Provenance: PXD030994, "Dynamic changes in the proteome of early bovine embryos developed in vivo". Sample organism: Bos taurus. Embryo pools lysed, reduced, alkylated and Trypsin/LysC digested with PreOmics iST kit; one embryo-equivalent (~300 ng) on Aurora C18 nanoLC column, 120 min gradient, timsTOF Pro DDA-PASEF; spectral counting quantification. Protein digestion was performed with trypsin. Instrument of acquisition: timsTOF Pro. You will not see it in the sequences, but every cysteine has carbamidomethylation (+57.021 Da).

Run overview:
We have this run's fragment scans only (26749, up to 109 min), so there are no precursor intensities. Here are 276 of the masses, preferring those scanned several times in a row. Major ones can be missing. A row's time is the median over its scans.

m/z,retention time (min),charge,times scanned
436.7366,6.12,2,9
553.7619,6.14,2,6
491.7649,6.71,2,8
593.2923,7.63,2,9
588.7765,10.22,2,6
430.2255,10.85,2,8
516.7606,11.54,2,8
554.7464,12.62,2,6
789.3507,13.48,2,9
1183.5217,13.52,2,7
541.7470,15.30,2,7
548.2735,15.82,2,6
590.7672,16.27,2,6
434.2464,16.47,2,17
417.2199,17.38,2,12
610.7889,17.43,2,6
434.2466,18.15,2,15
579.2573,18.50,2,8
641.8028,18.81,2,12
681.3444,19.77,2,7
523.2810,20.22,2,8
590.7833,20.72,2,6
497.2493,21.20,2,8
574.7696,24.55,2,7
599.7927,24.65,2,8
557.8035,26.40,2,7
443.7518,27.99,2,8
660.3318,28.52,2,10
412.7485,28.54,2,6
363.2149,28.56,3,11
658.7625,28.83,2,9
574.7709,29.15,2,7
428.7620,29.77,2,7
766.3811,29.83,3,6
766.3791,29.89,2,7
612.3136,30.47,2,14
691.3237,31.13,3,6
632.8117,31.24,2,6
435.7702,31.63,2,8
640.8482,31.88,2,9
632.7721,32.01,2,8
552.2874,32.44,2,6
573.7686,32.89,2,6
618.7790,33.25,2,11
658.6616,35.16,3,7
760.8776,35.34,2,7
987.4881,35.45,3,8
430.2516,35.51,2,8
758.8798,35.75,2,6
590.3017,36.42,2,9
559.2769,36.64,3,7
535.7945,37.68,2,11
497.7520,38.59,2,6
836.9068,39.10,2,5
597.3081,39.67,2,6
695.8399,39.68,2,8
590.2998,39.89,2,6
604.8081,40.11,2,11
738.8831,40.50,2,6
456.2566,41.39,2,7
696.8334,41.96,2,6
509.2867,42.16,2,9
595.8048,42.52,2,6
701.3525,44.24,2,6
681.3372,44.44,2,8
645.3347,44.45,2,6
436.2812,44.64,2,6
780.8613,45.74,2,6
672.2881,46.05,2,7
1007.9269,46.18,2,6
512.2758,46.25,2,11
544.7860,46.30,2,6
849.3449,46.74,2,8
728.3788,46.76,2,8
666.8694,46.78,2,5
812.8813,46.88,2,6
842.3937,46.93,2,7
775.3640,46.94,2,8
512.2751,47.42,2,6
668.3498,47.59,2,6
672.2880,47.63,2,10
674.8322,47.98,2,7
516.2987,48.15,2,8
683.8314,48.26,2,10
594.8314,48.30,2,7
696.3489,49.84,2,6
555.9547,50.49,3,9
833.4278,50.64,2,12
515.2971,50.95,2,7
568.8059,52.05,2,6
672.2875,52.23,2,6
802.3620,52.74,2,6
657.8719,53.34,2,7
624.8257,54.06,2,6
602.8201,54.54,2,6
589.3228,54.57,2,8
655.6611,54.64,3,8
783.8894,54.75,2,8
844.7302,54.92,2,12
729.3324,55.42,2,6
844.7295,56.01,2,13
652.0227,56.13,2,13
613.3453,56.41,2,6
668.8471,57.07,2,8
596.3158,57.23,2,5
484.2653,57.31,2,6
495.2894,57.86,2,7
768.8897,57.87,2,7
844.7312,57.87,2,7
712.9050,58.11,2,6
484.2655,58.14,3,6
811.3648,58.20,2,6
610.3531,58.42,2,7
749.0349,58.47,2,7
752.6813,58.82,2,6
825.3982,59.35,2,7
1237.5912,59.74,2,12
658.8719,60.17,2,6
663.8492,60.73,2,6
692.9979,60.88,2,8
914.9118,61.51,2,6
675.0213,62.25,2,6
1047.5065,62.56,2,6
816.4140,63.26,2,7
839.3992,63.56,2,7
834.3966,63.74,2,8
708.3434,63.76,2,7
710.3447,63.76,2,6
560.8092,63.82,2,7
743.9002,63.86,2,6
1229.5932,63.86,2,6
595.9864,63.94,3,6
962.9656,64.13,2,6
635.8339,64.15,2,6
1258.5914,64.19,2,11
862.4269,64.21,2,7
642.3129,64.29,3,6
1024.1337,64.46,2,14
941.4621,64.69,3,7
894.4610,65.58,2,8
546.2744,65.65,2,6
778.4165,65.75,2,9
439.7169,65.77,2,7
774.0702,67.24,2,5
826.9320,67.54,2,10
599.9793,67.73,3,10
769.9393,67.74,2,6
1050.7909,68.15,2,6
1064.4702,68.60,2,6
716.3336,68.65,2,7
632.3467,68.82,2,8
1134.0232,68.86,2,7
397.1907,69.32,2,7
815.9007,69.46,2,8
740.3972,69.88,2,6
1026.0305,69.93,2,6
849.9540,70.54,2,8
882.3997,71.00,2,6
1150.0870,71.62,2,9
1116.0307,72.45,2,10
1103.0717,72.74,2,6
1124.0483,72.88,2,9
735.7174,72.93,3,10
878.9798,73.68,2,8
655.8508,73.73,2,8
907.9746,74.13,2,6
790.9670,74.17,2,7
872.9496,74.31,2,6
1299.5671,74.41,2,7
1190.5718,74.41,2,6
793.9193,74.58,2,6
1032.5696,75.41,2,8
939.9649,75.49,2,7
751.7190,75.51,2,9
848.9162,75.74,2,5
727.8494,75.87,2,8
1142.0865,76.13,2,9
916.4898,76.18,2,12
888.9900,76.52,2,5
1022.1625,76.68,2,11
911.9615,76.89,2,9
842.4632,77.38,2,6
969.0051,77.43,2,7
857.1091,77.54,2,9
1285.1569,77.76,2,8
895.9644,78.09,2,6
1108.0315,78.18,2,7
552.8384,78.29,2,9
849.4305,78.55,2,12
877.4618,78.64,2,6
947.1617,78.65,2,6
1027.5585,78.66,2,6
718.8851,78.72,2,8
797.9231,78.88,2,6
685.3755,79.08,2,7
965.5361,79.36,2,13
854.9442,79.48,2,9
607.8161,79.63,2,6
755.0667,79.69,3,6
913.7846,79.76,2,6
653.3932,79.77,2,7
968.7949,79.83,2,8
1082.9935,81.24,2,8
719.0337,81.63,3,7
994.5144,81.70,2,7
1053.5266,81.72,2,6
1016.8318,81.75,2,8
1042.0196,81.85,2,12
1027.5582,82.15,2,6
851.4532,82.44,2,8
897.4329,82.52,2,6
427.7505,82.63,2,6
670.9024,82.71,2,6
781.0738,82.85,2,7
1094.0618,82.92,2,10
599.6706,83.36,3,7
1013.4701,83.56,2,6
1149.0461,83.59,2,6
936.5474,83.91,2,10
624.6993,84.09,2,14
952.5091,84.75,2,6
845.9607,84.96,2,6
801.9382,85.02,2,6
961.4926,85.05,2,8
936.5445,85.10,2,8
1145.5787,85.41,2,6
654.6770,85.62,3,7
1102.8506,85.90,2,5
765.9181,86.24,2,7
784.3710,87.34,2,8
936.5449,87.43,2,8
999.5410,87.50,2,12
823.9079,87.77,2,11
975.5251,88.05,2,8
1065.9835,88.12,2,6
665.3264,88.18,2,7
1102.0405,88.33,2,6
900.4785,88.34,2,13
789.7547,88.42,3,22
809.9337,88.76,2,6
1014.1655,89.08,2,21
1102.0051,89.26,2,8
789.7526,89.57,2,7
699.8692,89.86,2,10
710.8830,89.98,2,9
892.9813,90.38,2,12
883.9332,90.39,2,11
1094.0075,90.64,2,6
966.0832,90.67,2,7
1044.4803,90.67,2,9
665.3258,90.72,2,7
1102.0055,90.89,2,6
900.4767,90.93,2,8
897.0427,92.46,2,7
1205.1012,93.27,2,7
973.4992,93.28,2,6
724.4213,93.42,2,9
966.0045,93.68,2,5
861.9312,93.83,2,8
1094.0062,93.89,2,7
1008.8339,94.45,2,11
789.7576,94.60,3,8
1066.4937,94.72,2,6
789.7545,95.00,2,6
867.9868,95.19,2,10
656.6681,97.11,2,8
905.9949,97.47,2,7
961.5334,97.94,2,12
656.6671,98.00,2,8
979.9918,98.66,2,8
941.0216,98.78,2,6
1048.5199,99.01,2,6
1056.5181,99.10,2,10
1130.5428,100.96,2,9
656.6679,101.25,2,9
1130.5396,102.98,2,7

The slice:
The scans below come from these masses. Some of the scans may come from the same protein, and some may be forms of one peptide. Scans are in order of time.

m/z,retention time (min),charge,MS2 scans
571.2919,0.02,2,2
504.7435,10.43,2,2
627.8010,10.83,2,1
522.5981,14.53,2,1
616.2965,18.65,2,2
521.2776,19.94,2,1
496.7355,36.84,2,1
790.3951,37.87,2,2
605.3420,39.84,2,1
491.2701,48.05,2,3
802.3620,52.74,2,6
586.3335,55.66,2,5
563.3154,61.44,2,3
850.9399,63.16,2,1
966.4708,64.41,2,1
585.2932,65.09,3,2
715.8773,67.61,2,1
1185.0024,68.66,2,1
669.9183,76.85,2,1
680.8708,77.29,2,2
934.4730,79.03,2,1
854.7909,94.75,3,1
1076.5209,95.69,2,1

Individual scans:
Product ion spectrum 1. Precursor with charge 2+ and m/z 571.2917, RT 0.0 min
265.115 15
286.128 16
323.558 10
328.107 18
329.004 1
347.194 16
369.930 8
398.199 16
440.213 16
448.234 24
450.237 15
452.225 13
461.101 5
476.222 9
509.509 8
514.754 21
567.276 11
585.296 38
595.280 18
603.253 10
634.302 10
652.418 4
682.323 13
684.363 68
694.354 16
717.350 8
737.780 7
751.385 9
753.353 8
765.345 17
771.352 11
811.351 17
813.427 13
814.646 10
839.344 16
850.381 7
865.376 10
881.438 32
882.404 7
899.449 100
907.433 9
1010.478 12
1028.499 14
Suggested sequence: LESQVHTEAK, probability 99%
Assigned peaks: 347.19 -> y3, 398.20 -> b7²⁺, 440.21 -> b4-H2O, 448.23 -> y4, 450.24 -> y8²⁺, 452.23 -> int SQVH, 514.75 -> y9²⁺, 585.30 -> y5, 684.36 -> y6, 694.35 -> b6, 881.44 -> y8-H2O, 899.45 -> y8, 907.43 -> b8-NH3, 1010.48 -> y9-H2O, 1028.50 -> y9

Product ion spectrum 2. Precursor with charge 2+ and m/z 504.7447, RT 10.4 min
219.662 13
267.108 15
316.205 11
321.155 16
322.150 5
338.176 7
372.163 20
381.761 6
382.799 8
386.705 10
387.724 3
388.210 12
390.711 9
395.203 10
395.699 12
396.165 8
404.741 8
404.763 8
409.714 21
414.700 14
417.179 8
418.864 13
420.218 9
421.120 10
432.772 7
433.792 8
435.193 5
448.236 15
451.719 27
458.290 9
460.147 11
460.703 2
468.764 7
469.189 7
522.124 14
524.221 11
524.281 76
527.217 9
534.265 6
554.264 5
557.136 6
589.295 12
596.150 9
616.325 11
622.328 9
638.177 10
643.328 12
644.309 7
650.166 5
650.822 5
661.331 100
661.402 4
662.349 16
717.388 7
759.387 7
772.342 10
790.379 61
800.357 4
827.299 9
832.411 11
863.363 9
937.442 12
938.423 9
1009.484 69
Suggested sequence: AFEHSVYR, probability 99%
Assigned peaks: 321.16 -> y2-NH3, 338.18 -> y2, 395.70 -> y6²⁺, 420.22 -> y3-NH3, 524.28 -> y4, 643.33 -> y5-H2O, 644.31 -> y5-NH3, 661.33 -> y5, 790.38 -> y6, 937.44 -> y7

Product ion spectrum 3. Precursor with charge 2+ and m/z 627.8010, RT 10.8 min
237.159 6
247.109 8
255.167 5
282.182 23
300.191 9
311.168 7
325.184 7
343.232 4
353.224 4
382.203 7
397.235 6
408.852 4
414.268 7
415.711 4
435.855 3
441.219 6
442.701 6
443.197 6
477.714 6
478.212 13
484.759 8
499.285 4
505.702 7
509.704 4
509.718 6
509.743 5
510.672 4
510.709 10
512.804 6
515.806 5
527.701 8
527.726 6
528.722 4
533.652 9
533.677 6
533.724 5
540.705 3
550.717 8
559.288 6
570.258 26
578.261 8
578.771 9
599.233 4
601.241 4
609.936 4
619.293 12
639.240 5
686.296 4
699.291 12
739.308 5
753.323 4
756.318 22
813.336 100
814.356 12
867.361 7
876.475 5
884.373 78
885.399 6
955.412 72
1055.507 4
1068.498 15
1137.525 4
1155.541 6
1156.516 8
Suggested sequence: VSLAAGGEEEHR, probability 99%
Assigned peaks: 282.18 -> b3-H2O, 300.19 -> b3, 353.22 -> b4-H2O, 441.22 -> y3, 442.70 -> y8²⁺, 478.21 -> y9²⁺, 499.29 -> b6, 570.26 -> y4, 578.26 -> y11²⁺, 619.29 -> precursor-NH3²⁺, 699.29 -> y5, 739.31 -> y6-NH3, 756.32 -> y6, 813.34 -> y7, 867.36 -> y8-NH3, 884.37 -> y8, 955.41 -> y9, 1068.50 -> y10, 1137.53 -> y11-H2O, 1155.54 -> y11

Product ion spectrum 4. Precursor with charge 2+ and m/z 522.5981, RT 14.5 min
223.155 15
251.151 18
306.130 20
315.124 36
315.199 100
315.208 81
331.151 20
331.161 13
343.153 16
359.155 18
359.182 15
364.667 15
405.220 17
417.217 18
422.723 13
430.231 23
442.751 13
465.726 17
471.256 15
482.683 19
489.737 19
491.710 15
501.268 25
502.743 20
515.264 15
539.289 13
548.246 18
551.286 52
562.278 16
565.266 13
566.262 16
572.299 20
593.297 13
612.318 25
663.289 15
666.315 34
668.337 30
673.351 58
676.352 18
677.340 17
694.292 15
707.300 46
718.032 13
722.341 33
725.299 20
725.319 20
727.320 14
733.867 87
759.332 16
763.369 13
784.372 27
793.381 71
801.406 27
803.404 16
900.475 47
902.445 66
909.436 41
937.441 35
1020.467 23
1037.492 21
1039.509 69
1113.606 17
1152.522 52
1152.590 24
Suggested sequence: no peptide assigned

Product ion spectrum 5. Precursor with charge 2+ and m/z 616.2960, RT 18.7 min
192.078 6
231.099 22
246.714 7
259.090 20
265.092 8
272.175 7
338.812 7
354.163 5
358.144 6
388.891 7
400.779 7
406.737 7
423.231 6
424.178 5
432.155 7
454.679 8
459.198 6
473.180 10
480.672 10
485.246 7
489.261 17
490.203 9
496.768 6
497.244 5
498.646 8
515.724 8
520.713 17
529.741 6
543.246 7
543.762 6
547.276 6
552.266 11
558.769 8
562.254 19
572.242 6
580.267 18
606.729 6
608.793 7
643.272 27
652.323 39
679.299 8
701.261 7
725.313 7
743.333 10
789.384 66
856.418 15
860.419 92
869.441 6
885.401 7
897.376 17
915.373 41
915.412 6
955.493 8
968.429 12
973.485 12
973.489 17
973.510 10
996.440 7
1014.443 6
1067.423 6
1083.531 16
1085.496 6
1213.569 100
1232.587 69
Suggested sequence: EEIAHYGDVAK, probability 99%
Assigned peaks: 231.10 -> a2, 259.09 -> b2, 354.16 -> b3-H2O, 485.25 -> int IAHY, 489.26 -> y5, 543.25 -> b10²⁺, 562.25 -> b5-H2O, 580.27 -> b5, 652.32 -> y6, 725.31 -> b6-H2O, 743.33 -> b6, 789.38 -> y7, 860.42 -> y8, 897.38 -> b8-H2O, 915.37 -> b8, 955.49 -> y9-H2O, 973.51 -> y9, 996.44 -> b9-H2O, 1014.44 -> b9, 1085.50 -> b10

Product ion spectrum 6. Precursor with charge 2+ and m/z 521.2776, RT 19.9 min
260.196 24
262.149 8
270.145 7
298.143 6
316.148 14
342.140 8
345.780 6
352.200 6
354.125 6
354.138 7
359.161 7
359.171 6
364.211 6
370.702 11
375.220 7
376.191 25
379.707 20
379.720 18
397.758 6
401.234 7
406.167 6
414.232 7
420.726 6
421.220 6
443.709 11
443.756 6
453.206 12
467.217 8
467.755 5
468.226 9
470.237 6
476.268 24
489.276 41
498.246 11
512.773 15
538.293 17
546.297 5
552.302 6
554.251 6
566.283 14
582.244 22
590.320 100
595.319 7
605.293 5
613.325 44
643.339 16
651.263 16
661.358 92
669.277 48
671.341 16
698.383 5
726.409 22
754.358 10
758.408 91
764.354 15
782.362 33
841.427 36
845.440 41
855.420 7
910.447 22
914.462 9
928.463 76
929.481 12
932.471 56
Suggested sequence: LSDLHTDLK, probability 99%
Assigned peaks: 260.20 -> y2, 316.15 -> b3, 354.14 -> int HTD, 375.22 -> y3, 421.22 -> y7²⁺, 453.21 -> int SDLH, 467.22 -> int DLHT, 476.27 -> y4, 512.77 -> precursor-NH3²⁺, 538.29 -> a5, 566.28 -> b5, 595.32 -> y5-H2O, 613.33 -> y5, 726.41 -> y6, 764.35 -> b7-H2O, 782.36 -> b7, 841.43 -> y7, 910.45 -> y8-H2O, 928.46 -> y8

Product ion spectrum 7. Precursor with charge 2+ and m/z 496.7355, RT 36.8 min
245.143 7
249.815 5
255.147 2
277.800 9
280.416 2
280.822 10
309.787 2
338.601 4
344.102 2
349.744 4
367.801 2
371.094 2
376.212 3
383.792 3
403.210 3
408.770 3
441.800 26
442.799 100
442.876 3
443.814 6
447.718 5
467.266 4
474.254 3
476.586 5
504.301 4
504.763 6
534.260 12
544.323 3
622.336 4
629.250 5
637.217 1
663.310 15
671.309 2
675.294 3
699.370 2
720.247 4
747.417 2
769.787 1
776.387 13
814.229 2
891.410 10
Suggested sequence: TDIEDFPR, probability 99%
Assigned peaks: 255.15 -> y2-NH3, 534.26 -> y4, 663.31 -> y5, 776.39 -> y6, 891.41 -> y7

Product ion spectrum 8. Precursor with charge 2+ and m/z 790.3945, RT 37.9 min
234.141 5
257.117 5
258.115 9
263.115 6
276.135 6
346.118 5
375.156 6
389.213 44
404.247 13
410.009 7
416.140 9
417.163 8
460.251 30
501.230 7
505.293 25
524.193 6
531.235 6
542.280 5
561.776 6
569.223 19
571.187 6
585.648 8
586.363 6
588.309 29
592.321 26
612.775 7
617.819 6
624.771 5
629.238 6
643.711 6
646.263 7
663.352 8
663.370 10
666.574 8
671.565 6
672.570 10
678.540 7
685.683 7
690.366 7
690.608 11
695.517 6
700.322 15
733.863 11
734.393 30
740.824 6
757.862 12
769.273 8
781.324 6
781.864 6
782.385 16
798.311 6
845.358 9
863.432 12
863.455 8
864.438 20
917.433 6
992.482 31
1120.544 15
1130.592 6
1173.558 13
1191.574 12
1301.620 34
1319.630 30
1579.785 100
Suggested sequence: IFQAQEEAASTGISK, probability 99%
Assigned peaks: 234.14 -> y2, 389.21 -> b3, 404.25 -> y4, 460.25 -> b4, 505.29 -> y5, 588.31 -> b5, 592.32 -> y6, 663.37 -> y7, 700.32 -> b6-NH3, 733.86 -> y14²⁺, 734.39 -> y8, 863.46 -> y9, 917.43 -> b8, 992.48 -> y10, 1120.54 -> y11, 1173.56 -> y12-H2O, 1191.57 -> y12, 1301.62 -> y13-H2O, 1319.63 -> y13, 1579.79 -> precursor

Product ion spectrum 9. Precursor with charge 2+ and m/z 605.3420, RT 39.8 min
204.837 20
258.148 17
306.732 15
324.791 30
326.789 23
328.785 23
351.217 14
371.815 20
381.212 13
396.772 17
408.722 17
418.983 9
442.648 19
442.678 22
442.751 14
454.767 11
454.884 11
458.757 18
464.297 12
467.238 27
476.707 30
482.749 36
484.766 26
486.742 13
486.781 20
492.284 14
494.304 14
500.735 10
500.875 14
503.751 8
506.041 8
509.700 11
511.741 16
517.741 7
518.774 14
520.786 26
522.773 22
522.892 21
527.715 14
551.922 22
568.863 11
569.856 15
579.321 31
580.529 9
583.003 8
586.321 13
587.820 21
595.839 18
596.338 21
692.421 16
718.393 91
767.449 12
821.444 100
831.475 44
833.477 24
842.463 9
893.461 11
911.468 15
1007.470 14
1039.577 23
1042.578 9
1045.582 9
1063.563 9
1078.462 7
Suggested sequence: AVAHLSLELEK, probability 99%
Assigned peaks: 258.15 -> y2-H2O, 458.76 -> b9-H2O²⁺, 464.30 -> a5, 484.77 -> y8²⁺, 492.28 -> b5, 579.32 -> b6, 596.34 -> precursor-H2O²⁺, 692.42 -> b7, 718.39 -> y6, 821.44 -> b8, 831.48 -> y7, 1039.58 -> y9, 1045.58 -> b10-H2O, 1063.56 -> b10

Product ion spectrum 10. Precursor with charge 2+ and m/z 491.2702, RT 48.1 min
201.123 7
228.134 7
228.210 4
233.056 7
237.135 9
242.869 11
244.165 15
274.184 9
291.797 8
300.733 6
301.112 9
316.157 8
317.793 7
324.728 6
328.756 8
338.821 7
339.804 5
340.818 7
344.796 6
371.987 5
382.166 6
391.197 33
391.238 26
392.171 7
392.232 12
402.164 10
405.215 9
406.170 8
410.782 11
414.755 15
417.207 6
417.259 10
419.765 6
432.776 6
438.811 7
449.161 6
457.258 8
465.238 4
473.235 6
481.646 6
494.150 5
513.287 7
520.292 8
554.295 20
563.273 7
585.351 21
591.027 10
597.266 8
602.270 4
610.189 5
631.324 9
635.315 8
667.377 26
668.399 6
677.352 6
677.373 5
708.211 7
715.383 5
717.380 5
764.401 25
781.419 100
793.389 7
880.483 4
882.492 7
Suggested sequence: TVNIYFPK, probability 99%
Assigned peaks: 201.12 -> b2, 244.17 -> y2, 391.20 -> int NIY, 391.24 -> y3, 554.30 -> y4, 667.38 -> y5, 764.40 -> y6-NH3, 781.42 -> y6, 880.48 -> y7

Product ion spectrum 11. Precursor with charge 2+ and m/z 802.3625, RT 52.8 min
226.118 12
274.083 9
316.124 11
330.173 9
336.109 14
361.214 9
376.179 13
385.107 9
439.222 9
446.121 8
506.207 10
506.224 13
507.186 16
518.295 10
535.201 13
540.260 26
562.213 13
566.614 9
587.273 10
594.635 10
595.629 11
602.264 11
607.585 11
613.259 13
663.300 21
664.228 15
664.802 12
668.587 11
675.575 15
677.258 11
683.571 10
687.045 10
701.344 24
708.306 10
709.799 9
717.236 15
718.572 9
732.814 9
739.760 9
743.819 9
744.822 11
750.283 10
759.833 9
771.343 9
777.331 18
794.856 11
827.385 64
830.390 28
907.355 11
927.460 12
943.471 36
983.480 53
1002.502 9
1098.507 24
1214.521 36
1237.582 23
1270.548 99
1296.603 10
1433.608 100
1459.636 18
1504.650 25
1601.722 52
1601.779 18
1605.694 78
Suggested sequence: VAYGDDGVTWTEYK, probability 99%
Assigned peaks: 439.22 -> y3, 506.22 -> b5, 540.26 -> y4, 708.31 -> y12-H2O²⁺, 743.82 -> y13-H2O²⁺, 777.33 -> b8, 827.39 -> y6, 983.48 -> y8, 1098.51 -> y9, 1270.55 -> y11, 1433.61 -> y12, 1504.65 -> y13

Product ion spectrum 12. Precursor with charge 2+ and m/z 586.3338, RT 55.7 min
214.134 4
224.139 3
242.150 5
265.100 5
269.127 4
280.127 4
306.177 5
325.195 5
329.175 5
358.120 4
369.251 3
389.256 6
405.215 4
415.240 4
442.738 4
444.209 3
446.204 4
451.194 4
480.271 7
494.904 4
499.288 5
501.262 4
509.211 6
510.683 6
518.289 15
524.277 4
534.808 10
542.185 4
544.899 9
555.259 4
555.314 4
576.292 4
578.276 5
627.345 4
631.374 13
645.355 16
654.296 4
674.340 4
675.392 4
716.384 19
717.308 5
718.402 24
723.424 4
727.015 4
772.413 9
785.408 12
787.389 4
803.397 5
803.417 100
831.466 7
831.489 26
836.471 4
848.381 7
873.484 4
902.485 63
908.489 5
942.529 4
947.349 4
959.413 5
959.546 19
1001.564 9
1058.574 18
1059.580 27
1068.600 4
Suggested sequence: IGVVSAEELVR, probability 99%
Assigned peaks: 369.25 -> b4, 442.74 -> y8-H2O²⁺, 499.29 -> y4-NH3, 627.35 -> y5-H2O, 645.36 -> y5, 716.38 -> y6, 785.41 -> b8, 803.42 -> y7, 902.49 -> y8, 1001.56 -> y9, 1058.57 -> y10
Likely also present: NVQLSLLTER, 2+, precursor 586.83. Ions: 518.29 -> y4, 631.37 -> y5, 718.40 -> y6, 831.49 -> y7, 959.55 -> y8

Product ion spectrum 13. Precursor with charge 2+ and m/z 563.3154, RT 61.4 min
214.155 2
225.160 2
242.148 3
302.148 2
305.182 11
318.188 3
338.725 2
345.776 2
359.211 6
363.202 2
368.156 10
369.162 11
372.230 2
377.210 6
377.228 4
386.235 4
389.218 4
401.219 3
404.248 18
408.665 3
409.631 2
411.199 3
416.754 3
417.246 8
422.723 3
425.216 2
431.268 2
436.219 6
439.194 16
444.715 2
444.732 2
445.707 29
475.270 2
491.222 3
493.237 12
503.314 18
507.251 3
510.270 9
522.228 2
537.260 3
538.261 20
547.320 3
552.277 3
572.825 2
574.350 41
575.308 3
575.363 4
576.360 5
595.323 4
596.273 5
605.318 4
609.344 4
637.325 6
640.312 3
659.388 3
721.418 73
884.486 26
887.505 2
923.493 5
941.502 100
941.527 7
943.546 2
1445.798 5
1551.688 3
Suggested sequence: ALGYFAVVTGK, probability 99%
Assigned peaks: 214.16 -> a3, 242.15 -> b3, 305.18 -> y3, 368.16 -> int GYF, 386.24 -> y4-H2O, 404.25 -> y4, 417.25 -> int FAVV, 439.19 -> int GYFA, 503.31 -> y5, 552.28 -> b5, 574.35 -> y6, 721.42 -> y7, 884.49 -> y8, 923.49 -> y9-H2O, 941.50 -> y9

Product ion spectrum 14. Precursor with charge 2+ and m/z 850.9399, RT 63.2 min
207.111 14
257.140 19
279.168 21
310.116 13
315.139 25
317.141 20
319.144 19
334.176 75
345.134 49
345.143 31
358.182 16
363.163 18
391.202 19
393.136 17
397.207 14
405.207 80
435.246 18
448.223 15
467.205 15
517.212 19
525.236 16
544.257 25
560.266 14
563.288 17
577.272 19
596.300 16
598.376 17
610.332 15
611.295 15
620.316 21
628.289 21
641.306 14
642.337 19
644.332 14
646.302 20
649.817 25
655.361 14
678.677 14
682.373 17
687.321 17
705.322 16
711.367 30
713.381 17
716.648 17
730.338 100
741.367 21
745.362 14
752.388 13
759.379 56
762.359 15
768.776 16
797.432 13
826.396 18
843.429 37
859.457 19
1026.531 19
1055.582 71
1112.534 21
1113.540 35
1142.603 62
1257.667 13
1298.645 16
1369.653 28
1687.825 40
Suggested sequence: GSAEITSLVLAENSPGR, probability 90%
Assigned peaks: 345.14 -> b4, 563.29 -> y11-NH3²⁺, 628.29 -> b7-H2O, 641.31 -> y6-H2O, 646.30 -> b7, 730.34 -> y7, 741.37 -> b8-H2O, 759.38 -> b8, 826.40 -> y8-NH3, 843.43 -> y8, 1055.58 -> y10, 1142.60 -> y11

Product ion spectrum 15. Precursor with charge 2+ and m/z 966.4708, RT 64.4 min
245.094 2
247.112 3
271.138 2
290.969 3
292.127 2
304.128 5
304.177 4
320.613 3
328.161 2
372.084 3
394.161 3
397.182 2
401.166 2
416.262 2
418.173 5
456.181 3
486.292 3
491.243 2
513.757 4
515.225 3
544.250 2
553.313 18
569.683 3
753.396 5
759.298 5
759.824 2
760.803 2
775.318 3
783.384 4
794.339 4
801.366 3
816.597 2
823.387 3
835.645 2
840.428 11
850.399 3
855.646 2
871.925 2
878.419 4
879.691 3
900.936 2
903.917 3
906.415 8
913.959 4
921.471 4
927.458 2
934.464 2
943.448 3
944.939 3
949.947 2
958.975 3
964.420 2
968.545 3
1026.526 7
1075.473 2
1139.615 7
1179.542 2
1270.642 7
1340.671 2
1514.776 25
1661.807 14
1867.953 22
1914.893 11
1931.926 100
Suggested sequence: NGVM[Oxidation]PFMLSVSAEHLQR, probability 99%
Assigned peaks: 271.14 -> b3, 304.13 -> int GVM[Oxidation], 416.26 -> y3, 418.17 -> b4, 515.23 -> b5, 553.31 -> y4, 753.40 -> y6, 775.32 -> b7-H2O, 823.39 -> y7-NH3, 840.43 -> y7, 871.93 -> y15-H2O²⁺, 878.42 -> a8, 900.94 -> y16-NH3²⁺, 906.42 -> b8, 921.47 -> y8-H2O, 1026.53 -> y9, 1075.47 -> b10-NH3, 1139.62 -> y10, 1179.54 -> b11, 1270.64 -> y11, 1514.78 -> y13, 1661.81 -> y14, 1931.93 -> precursor

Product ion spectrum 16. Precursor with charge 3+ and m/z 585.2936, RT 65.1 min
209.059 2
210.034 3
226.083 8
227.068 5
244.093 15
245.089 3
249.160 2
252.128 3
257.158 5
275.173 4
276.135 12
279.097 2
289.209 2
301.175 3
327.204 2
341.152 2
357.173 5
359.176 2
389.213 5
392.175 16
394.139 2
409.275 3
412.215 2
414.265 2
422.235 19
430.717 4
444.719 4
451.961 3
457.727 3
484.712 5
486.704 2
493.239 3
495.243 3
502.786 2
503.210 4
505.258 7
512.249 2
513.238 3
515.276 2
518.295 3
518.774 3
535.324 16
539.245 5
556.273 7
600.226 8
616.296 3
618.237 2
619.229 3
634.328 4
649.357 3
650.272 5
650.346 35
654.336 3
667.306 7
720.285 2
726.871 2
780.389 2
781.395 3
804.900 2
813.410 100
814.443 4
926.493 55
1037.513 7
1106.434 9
Suggested sequence: QDLAQEKTQATEVHR, probability 90%
Assigned peaks: 226.08 -> b2-H2O, 227.07 -> b2-NH3, 244.09 -> b2, 357.17 -> b3, 539.25 -> b5-NH3, 556.27 -> b5, 667.31 -> b6-H2O, 804.90 -> y14-NH3²⁺, 813.41 -> b7

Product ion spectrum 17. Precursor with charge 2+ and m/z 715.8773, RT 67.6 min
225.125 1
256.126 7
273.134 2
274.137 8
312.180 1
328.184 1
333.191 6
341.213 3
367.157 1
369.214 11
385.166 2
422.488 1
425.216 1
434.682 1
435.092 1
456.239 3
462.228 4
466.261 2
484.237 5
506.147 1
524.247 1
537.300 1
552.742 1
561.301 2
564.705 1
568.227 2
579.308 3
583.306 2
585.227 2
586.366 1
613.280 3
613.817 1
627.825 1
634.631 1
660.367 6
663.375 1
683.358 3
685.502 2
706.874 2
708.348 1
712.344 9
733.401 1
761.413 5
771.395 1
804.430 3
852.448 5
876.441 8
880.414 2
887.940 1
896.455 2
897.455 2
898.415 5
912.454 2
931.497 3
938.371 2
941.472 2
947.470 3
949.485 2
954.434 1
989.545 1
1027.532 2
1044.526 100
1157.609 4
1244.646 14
Suggested sequence: SVSLPADTVVEWK, probability 99%
Assigned peaks: 256.13 -> b3-H2O, 274.14 -> b3, 328.18 -> int VVE, 333.19 -> y2, 369.21 -> b4-H2O, 385.17 -> int PADT, 462.23 -> y3, 466.26 -> b5-H2O, 484.24 -> int PADTV, 537.30 -> b6-H2O, 561.30 -> y4, 579.31 -> y10²⁺, 583.31 -> int PADTVV, 613.82 -> y11-H2O²⁺, 660.37 -> y5, 706.87 -> precursor-H2O²⁺, 761.41 -> y6, 771.40 -> b8, 852.45 -> b9-H2O, 876.44 -> y7, 947.47 -> y8, 1044.53 -> y9, 1157.61 -> y10, 1244.65 -> y11

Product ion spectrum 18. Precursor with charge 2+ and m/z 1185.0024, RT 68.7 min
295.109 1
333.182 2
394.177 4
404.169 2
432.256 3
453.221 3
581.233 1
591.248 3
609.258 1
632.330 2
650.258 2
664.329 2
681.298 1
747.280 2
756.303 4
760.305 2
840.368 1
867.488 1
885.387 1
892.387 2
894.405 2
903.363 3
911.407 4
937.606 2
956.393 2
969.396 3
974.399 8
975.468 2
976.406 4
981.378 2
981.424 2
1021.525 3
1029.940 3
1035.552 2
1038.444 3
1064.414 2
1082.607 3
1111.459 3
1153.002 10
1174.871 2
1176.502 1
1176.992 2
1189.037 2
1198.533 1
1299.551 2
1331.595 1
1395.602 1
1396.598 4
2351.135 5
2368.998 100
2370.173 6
Suggested sequence: FM[Dioxidation]VQSMFAPTDTSDM[Oxidation]EAVWK, probability 25%; alternatively FMVQSM[Dioxidation]FAPTDTSDM[Oxidation]EAVWK, probability 15%
Assigned peaks (first sequence): 432.26 -> y3, 632.33 -> y5, 756.30 -> b6, 894.41 -> y7, 903.36 -> b7, 956.39 -> b8-H2O, 974.40 -> b8, 981.42 -> y8, 1029.94 -> y18²⁺, 1111.46 -> y19²⁺, 1153.00 -> precursor-CH4SO²⁺, 1176.50 -> precursor-NH3²⁺, 1331.60 -> y12-CH4SO, 1395.60 -> y12, 2369.00 -> precursor

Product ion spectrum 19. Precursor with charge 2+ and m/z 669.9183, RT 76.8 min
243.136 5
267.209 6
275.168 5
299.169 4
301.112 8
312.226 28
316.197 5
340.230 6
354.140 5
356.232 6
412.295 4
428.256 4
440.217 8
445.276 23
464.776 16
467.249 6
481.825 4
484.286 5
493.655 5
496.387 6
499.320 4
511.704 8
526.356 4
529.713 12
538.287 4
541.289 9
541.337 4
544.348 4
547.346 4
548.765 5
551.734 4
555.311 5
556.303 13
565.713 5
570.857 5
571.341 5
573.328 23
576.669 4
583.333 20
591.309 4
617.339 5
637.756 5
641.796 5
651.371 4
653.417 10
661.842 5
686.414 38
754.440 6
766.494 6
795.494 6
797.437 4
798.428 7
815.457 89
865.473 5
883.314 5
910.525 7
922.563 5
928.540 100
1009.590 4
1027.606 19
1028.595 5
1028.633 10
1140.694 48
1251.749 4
Suggested sequence: VVLVLELQGLQK, probability 99%
Assigned peaks: 275.17 -> y2, 299.17 -> int LQG, 312.23 -> b3, 445.28 -> y4, 464.78 -> y8²⁺, 556.30 -> y5-NH3, 570.86 -> y10²⁺, 573.33 -> y5, 653.42 -> b6, 686.41 -> y6, 766.49 -> b7, 797.44 -> y7-H2O, 798.43 -> y7-NH3, 815.46 -> y7, 910.53 -> y8-H2O, 928.54 -> y8, 1009.59 -> y9-H2O, 1027.61 -> y9, 1140.69 -> y10

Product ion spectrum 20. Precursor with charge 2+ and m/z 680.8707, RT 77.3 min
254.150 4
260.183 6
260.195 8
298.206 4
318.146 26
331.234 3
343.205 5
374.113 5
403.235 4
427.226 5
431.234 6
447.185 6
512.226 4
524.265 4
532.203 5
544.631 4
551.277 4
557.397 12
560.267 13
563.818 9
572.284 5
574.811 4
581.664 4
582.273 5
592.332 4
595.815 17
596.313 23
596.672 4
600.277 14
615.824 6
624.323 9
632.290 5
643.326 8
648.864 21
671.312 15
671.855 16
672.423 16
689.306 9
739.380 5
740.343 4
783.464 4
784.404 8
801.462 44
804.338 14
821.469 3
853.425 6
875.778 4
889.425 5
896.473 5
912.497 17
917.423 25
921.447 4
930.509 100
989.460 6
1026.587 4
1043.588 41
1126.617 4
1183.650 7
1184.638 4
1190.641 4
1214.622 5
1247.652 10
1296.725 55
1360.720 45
Suggested sequence: LGM[Oxidation]LEEDLLALK, probability 99%
Assigned peaks: 254.15 -> b3-CH4SO, 260.20 -> y2, 318.15 -> b3, 331.23 -> y3, 374.11 -> int EED, 403.24 -> a4, 431.23 -> b4, 447.19 -> int GM[Oxidation]LE, 557.40 -> y5, 560.27 -> b5, 563.82 -> y10-CH4SO²⁺, 595.82 -> y10²⁺, 596.31 -> y10²⁺ M+1, 624.32 -> y11²⁺, 671.31 -> b6-H2O, 671.86 -> precursor-H2O²⁺, 672.42 -> y6, 689.31 -> b6, 740.34 -> b7-CH4SO, 783.46 -> y7-H2O, 801.46 -> y7, 804.34 -> b7, 853.43 -> b8-CH4SO, 889.43 -> a8, 912.50 -> y8-H2O, 917.42 -> b8, 930.51 -> y8, 1043.59 -> y9, 1183.65 -> y11-CH4SO, 1190.64 -> y10, 1214.62 -> b11, 1247.65 -> y11, 1360.72 -> precursor

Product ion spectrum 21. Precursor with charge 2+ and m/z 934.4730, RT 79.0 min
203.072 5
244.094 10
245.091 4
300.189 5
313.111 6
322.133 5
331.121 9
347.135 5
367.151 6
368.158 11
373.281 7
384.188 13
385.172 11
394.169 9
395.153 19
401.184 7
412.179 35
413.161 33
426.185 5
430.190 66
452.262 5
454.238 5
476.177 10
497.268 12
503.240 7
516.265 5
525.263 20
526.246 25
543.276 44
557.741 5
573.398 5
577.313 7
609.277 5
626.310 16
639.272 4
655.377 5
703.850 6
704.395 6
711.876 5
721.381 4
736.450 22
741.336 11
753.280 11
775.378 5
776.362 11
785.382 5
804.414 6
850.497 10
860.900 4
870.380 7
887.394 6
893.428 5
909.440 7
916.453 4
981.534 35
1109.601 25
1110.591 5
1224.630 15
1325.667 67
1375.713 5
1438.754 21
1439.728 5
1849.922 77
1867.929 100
Suggested sequence: QDSVITDQMNYSLLLK, probability 99%
Assigned peaks: 244.09 -> b2, 300.19 -> int SVI, 313.11 -> b3-H2O, 331.12 -> b3, 373.28 -> y3, 412.18 -> b4-H2O, 413.16 -> b4-NH3, 430.19 -> b4, 476.18 -> int TDQM, 525.26 -> b5-H2O, 526.25 -> b5-NH3, 543.28 -> b5, 573.40 -> y5, 626.31 -> b6-H2O, 736.45 -> y6, 741.34 -> b7-H2O, 804.41 -> y14-NH3²⁺, 850.50 -> y7, 870.38 -> b8-NH3, 887.39 -> b8, 981.53 -> y8, 1109.60 -> y9, 1224.63 -> y10, 1325.67 -> y11, 1438.75 -> y12, 1867.93 -> precursor

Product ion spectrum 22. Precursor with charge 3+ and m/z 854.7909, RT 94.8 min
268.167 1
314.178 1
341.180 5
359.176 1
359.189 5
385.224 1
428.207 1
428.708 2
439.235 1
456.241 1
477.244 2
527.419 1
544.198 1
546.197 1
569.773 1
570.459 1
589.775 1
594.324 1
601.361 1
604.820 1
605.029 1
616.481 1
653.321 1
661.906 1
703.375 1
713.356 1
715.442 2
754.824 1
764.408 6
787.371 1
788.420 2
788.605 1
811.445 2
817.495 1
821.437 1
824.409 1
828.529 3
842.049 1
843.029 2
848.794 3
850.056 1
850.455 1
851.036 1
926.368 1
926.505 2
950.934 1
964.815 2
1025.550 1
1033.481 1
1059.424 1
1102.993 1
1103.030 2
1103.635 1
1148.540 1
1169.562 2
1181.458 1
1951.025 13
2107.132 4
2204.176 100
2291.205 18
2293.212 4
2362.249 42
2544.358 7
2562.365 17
Suggested sequence: TVASPGVTVEEAVEHIDIGGVTLLR, probability 90%
Assigned peaks: 341.18 -> b4-H2O, 359.19 -> b4, 456.24 -> b5, 594.32 -> b7-H2O, 715.44 -> y7, 764.41 -> y22³⁺, 811.45 -> y15²⁺, 828.53 -> y8, 848.79 -> precursor-H2O³⁺, 1025.55 -> y19²⁺, 1951.03 -> y18, 2107.13 -> y20, 2204.18 -> y21, 2291.21 -> y22, 2362.25 -> y23, 2562.37 -> precursor

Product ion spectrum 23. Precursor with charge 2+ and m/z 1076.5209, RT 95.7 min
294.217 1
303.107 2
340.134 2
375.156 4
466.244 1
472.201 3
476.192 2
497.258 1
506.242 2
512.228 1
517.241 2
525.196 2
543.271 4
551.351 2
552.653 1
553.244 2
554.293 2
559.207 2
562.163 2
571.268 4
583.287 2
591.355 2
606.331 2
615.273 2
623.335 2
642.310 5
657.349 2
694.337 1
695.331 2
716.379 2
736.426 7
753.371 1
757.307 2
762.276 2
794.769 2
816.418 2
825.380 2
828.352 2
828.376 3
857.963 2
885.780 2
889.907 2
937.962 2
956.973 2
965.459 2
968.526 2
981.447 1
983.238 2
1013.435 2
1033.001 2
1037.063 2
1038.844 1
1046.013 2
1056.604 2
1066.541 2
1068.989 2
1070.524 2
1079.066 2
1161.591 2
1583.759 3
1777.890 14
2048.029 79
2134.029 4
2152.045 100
Suggested sequence: ASTDPVAADLEM[Oxidation]AAGLTDIFK, probability 90%
Assigned peaks: 375.16 -> b4, 472.20 -> b5, 571.27 -> b6, 623.34 -> y5, 642.31 -> b7, 695.33 -> b8-H2O, 736.43 -> y6, 828.38 -> b9, 937.96 -> y18-H2O²⁺, 1777.89 -> y17, 2152.05 -> precursor

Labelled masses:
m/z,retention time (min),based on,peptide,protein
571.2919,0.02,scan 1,LESQVHTEAK,PES1
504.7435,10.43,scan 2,AFEHSVYR,a variant or close relative of NT5E
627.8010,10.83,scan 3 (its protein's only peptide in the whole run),VSLAAGGEEEHR,POLR1E (rests on one peptide)
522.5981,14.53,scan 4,unassigned,-
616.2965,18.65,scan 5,EEIAHYGDVAK,CPQ
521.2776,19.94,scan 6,LSDLHTDLK,LRPAP1
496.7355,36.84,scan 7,TDIEDFPR,HEXA
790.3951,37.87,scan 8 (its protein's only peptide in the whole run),IFQAQEEAASTGISK,GDF3 (rests on one peptide)
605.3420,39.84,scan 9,AVAHLSLELEK,CCDC127
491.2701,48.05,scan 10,TVNIYFPK,PLAA
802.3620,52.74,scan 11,VAYGDDGVTWTEYK,MFGE8
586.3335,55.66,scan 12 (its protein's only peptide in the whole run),IGVVSAEELVR,SNAP29 (rests on one peptide)
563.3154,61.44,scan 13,ALGYFAVVTGK,OPA1
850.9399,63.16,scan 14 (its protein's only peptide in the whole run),GSAEITSLVLAENSPGR,SMCHD1 (rests on one peptide)
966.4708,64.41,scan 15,NGVM[Oxidation]PFMLSVSAEHLQR,NLRP8
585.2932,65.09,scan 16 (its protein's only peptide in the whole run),QDLAQEKTQATEVHR,EVPL (rests on one peptide)
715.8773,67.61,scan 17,SVSLPADTVVEWK,STBD1
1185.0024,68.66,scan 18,FM[Dioxidation]VQSMFAPTDTSDM[Oxidation]EAVWK (only a guess),"VAPB, if the peptide is right"
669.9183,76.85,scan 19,VVLVLELQGLQK,GANAB
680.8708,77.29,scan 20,LGM[Oxidation]LEEDLLALK,HIBCH
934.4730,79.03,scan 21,QDSVITDQMNYSLLLK,GCLC
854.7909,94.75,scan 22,TVASPGVTVEEAVEHIDIGGVTLLR,ATIC
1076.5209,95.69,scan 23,ASTDPVAADLEM[Oxidation]AAGLTDIFK,CCDC127

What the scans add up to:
- Scans 9 and 23: 2 peptides of CCDC127 protein (CCDC127, A4FUC7). These scans cover residues 84-94 and 192-212 of its 258 residues.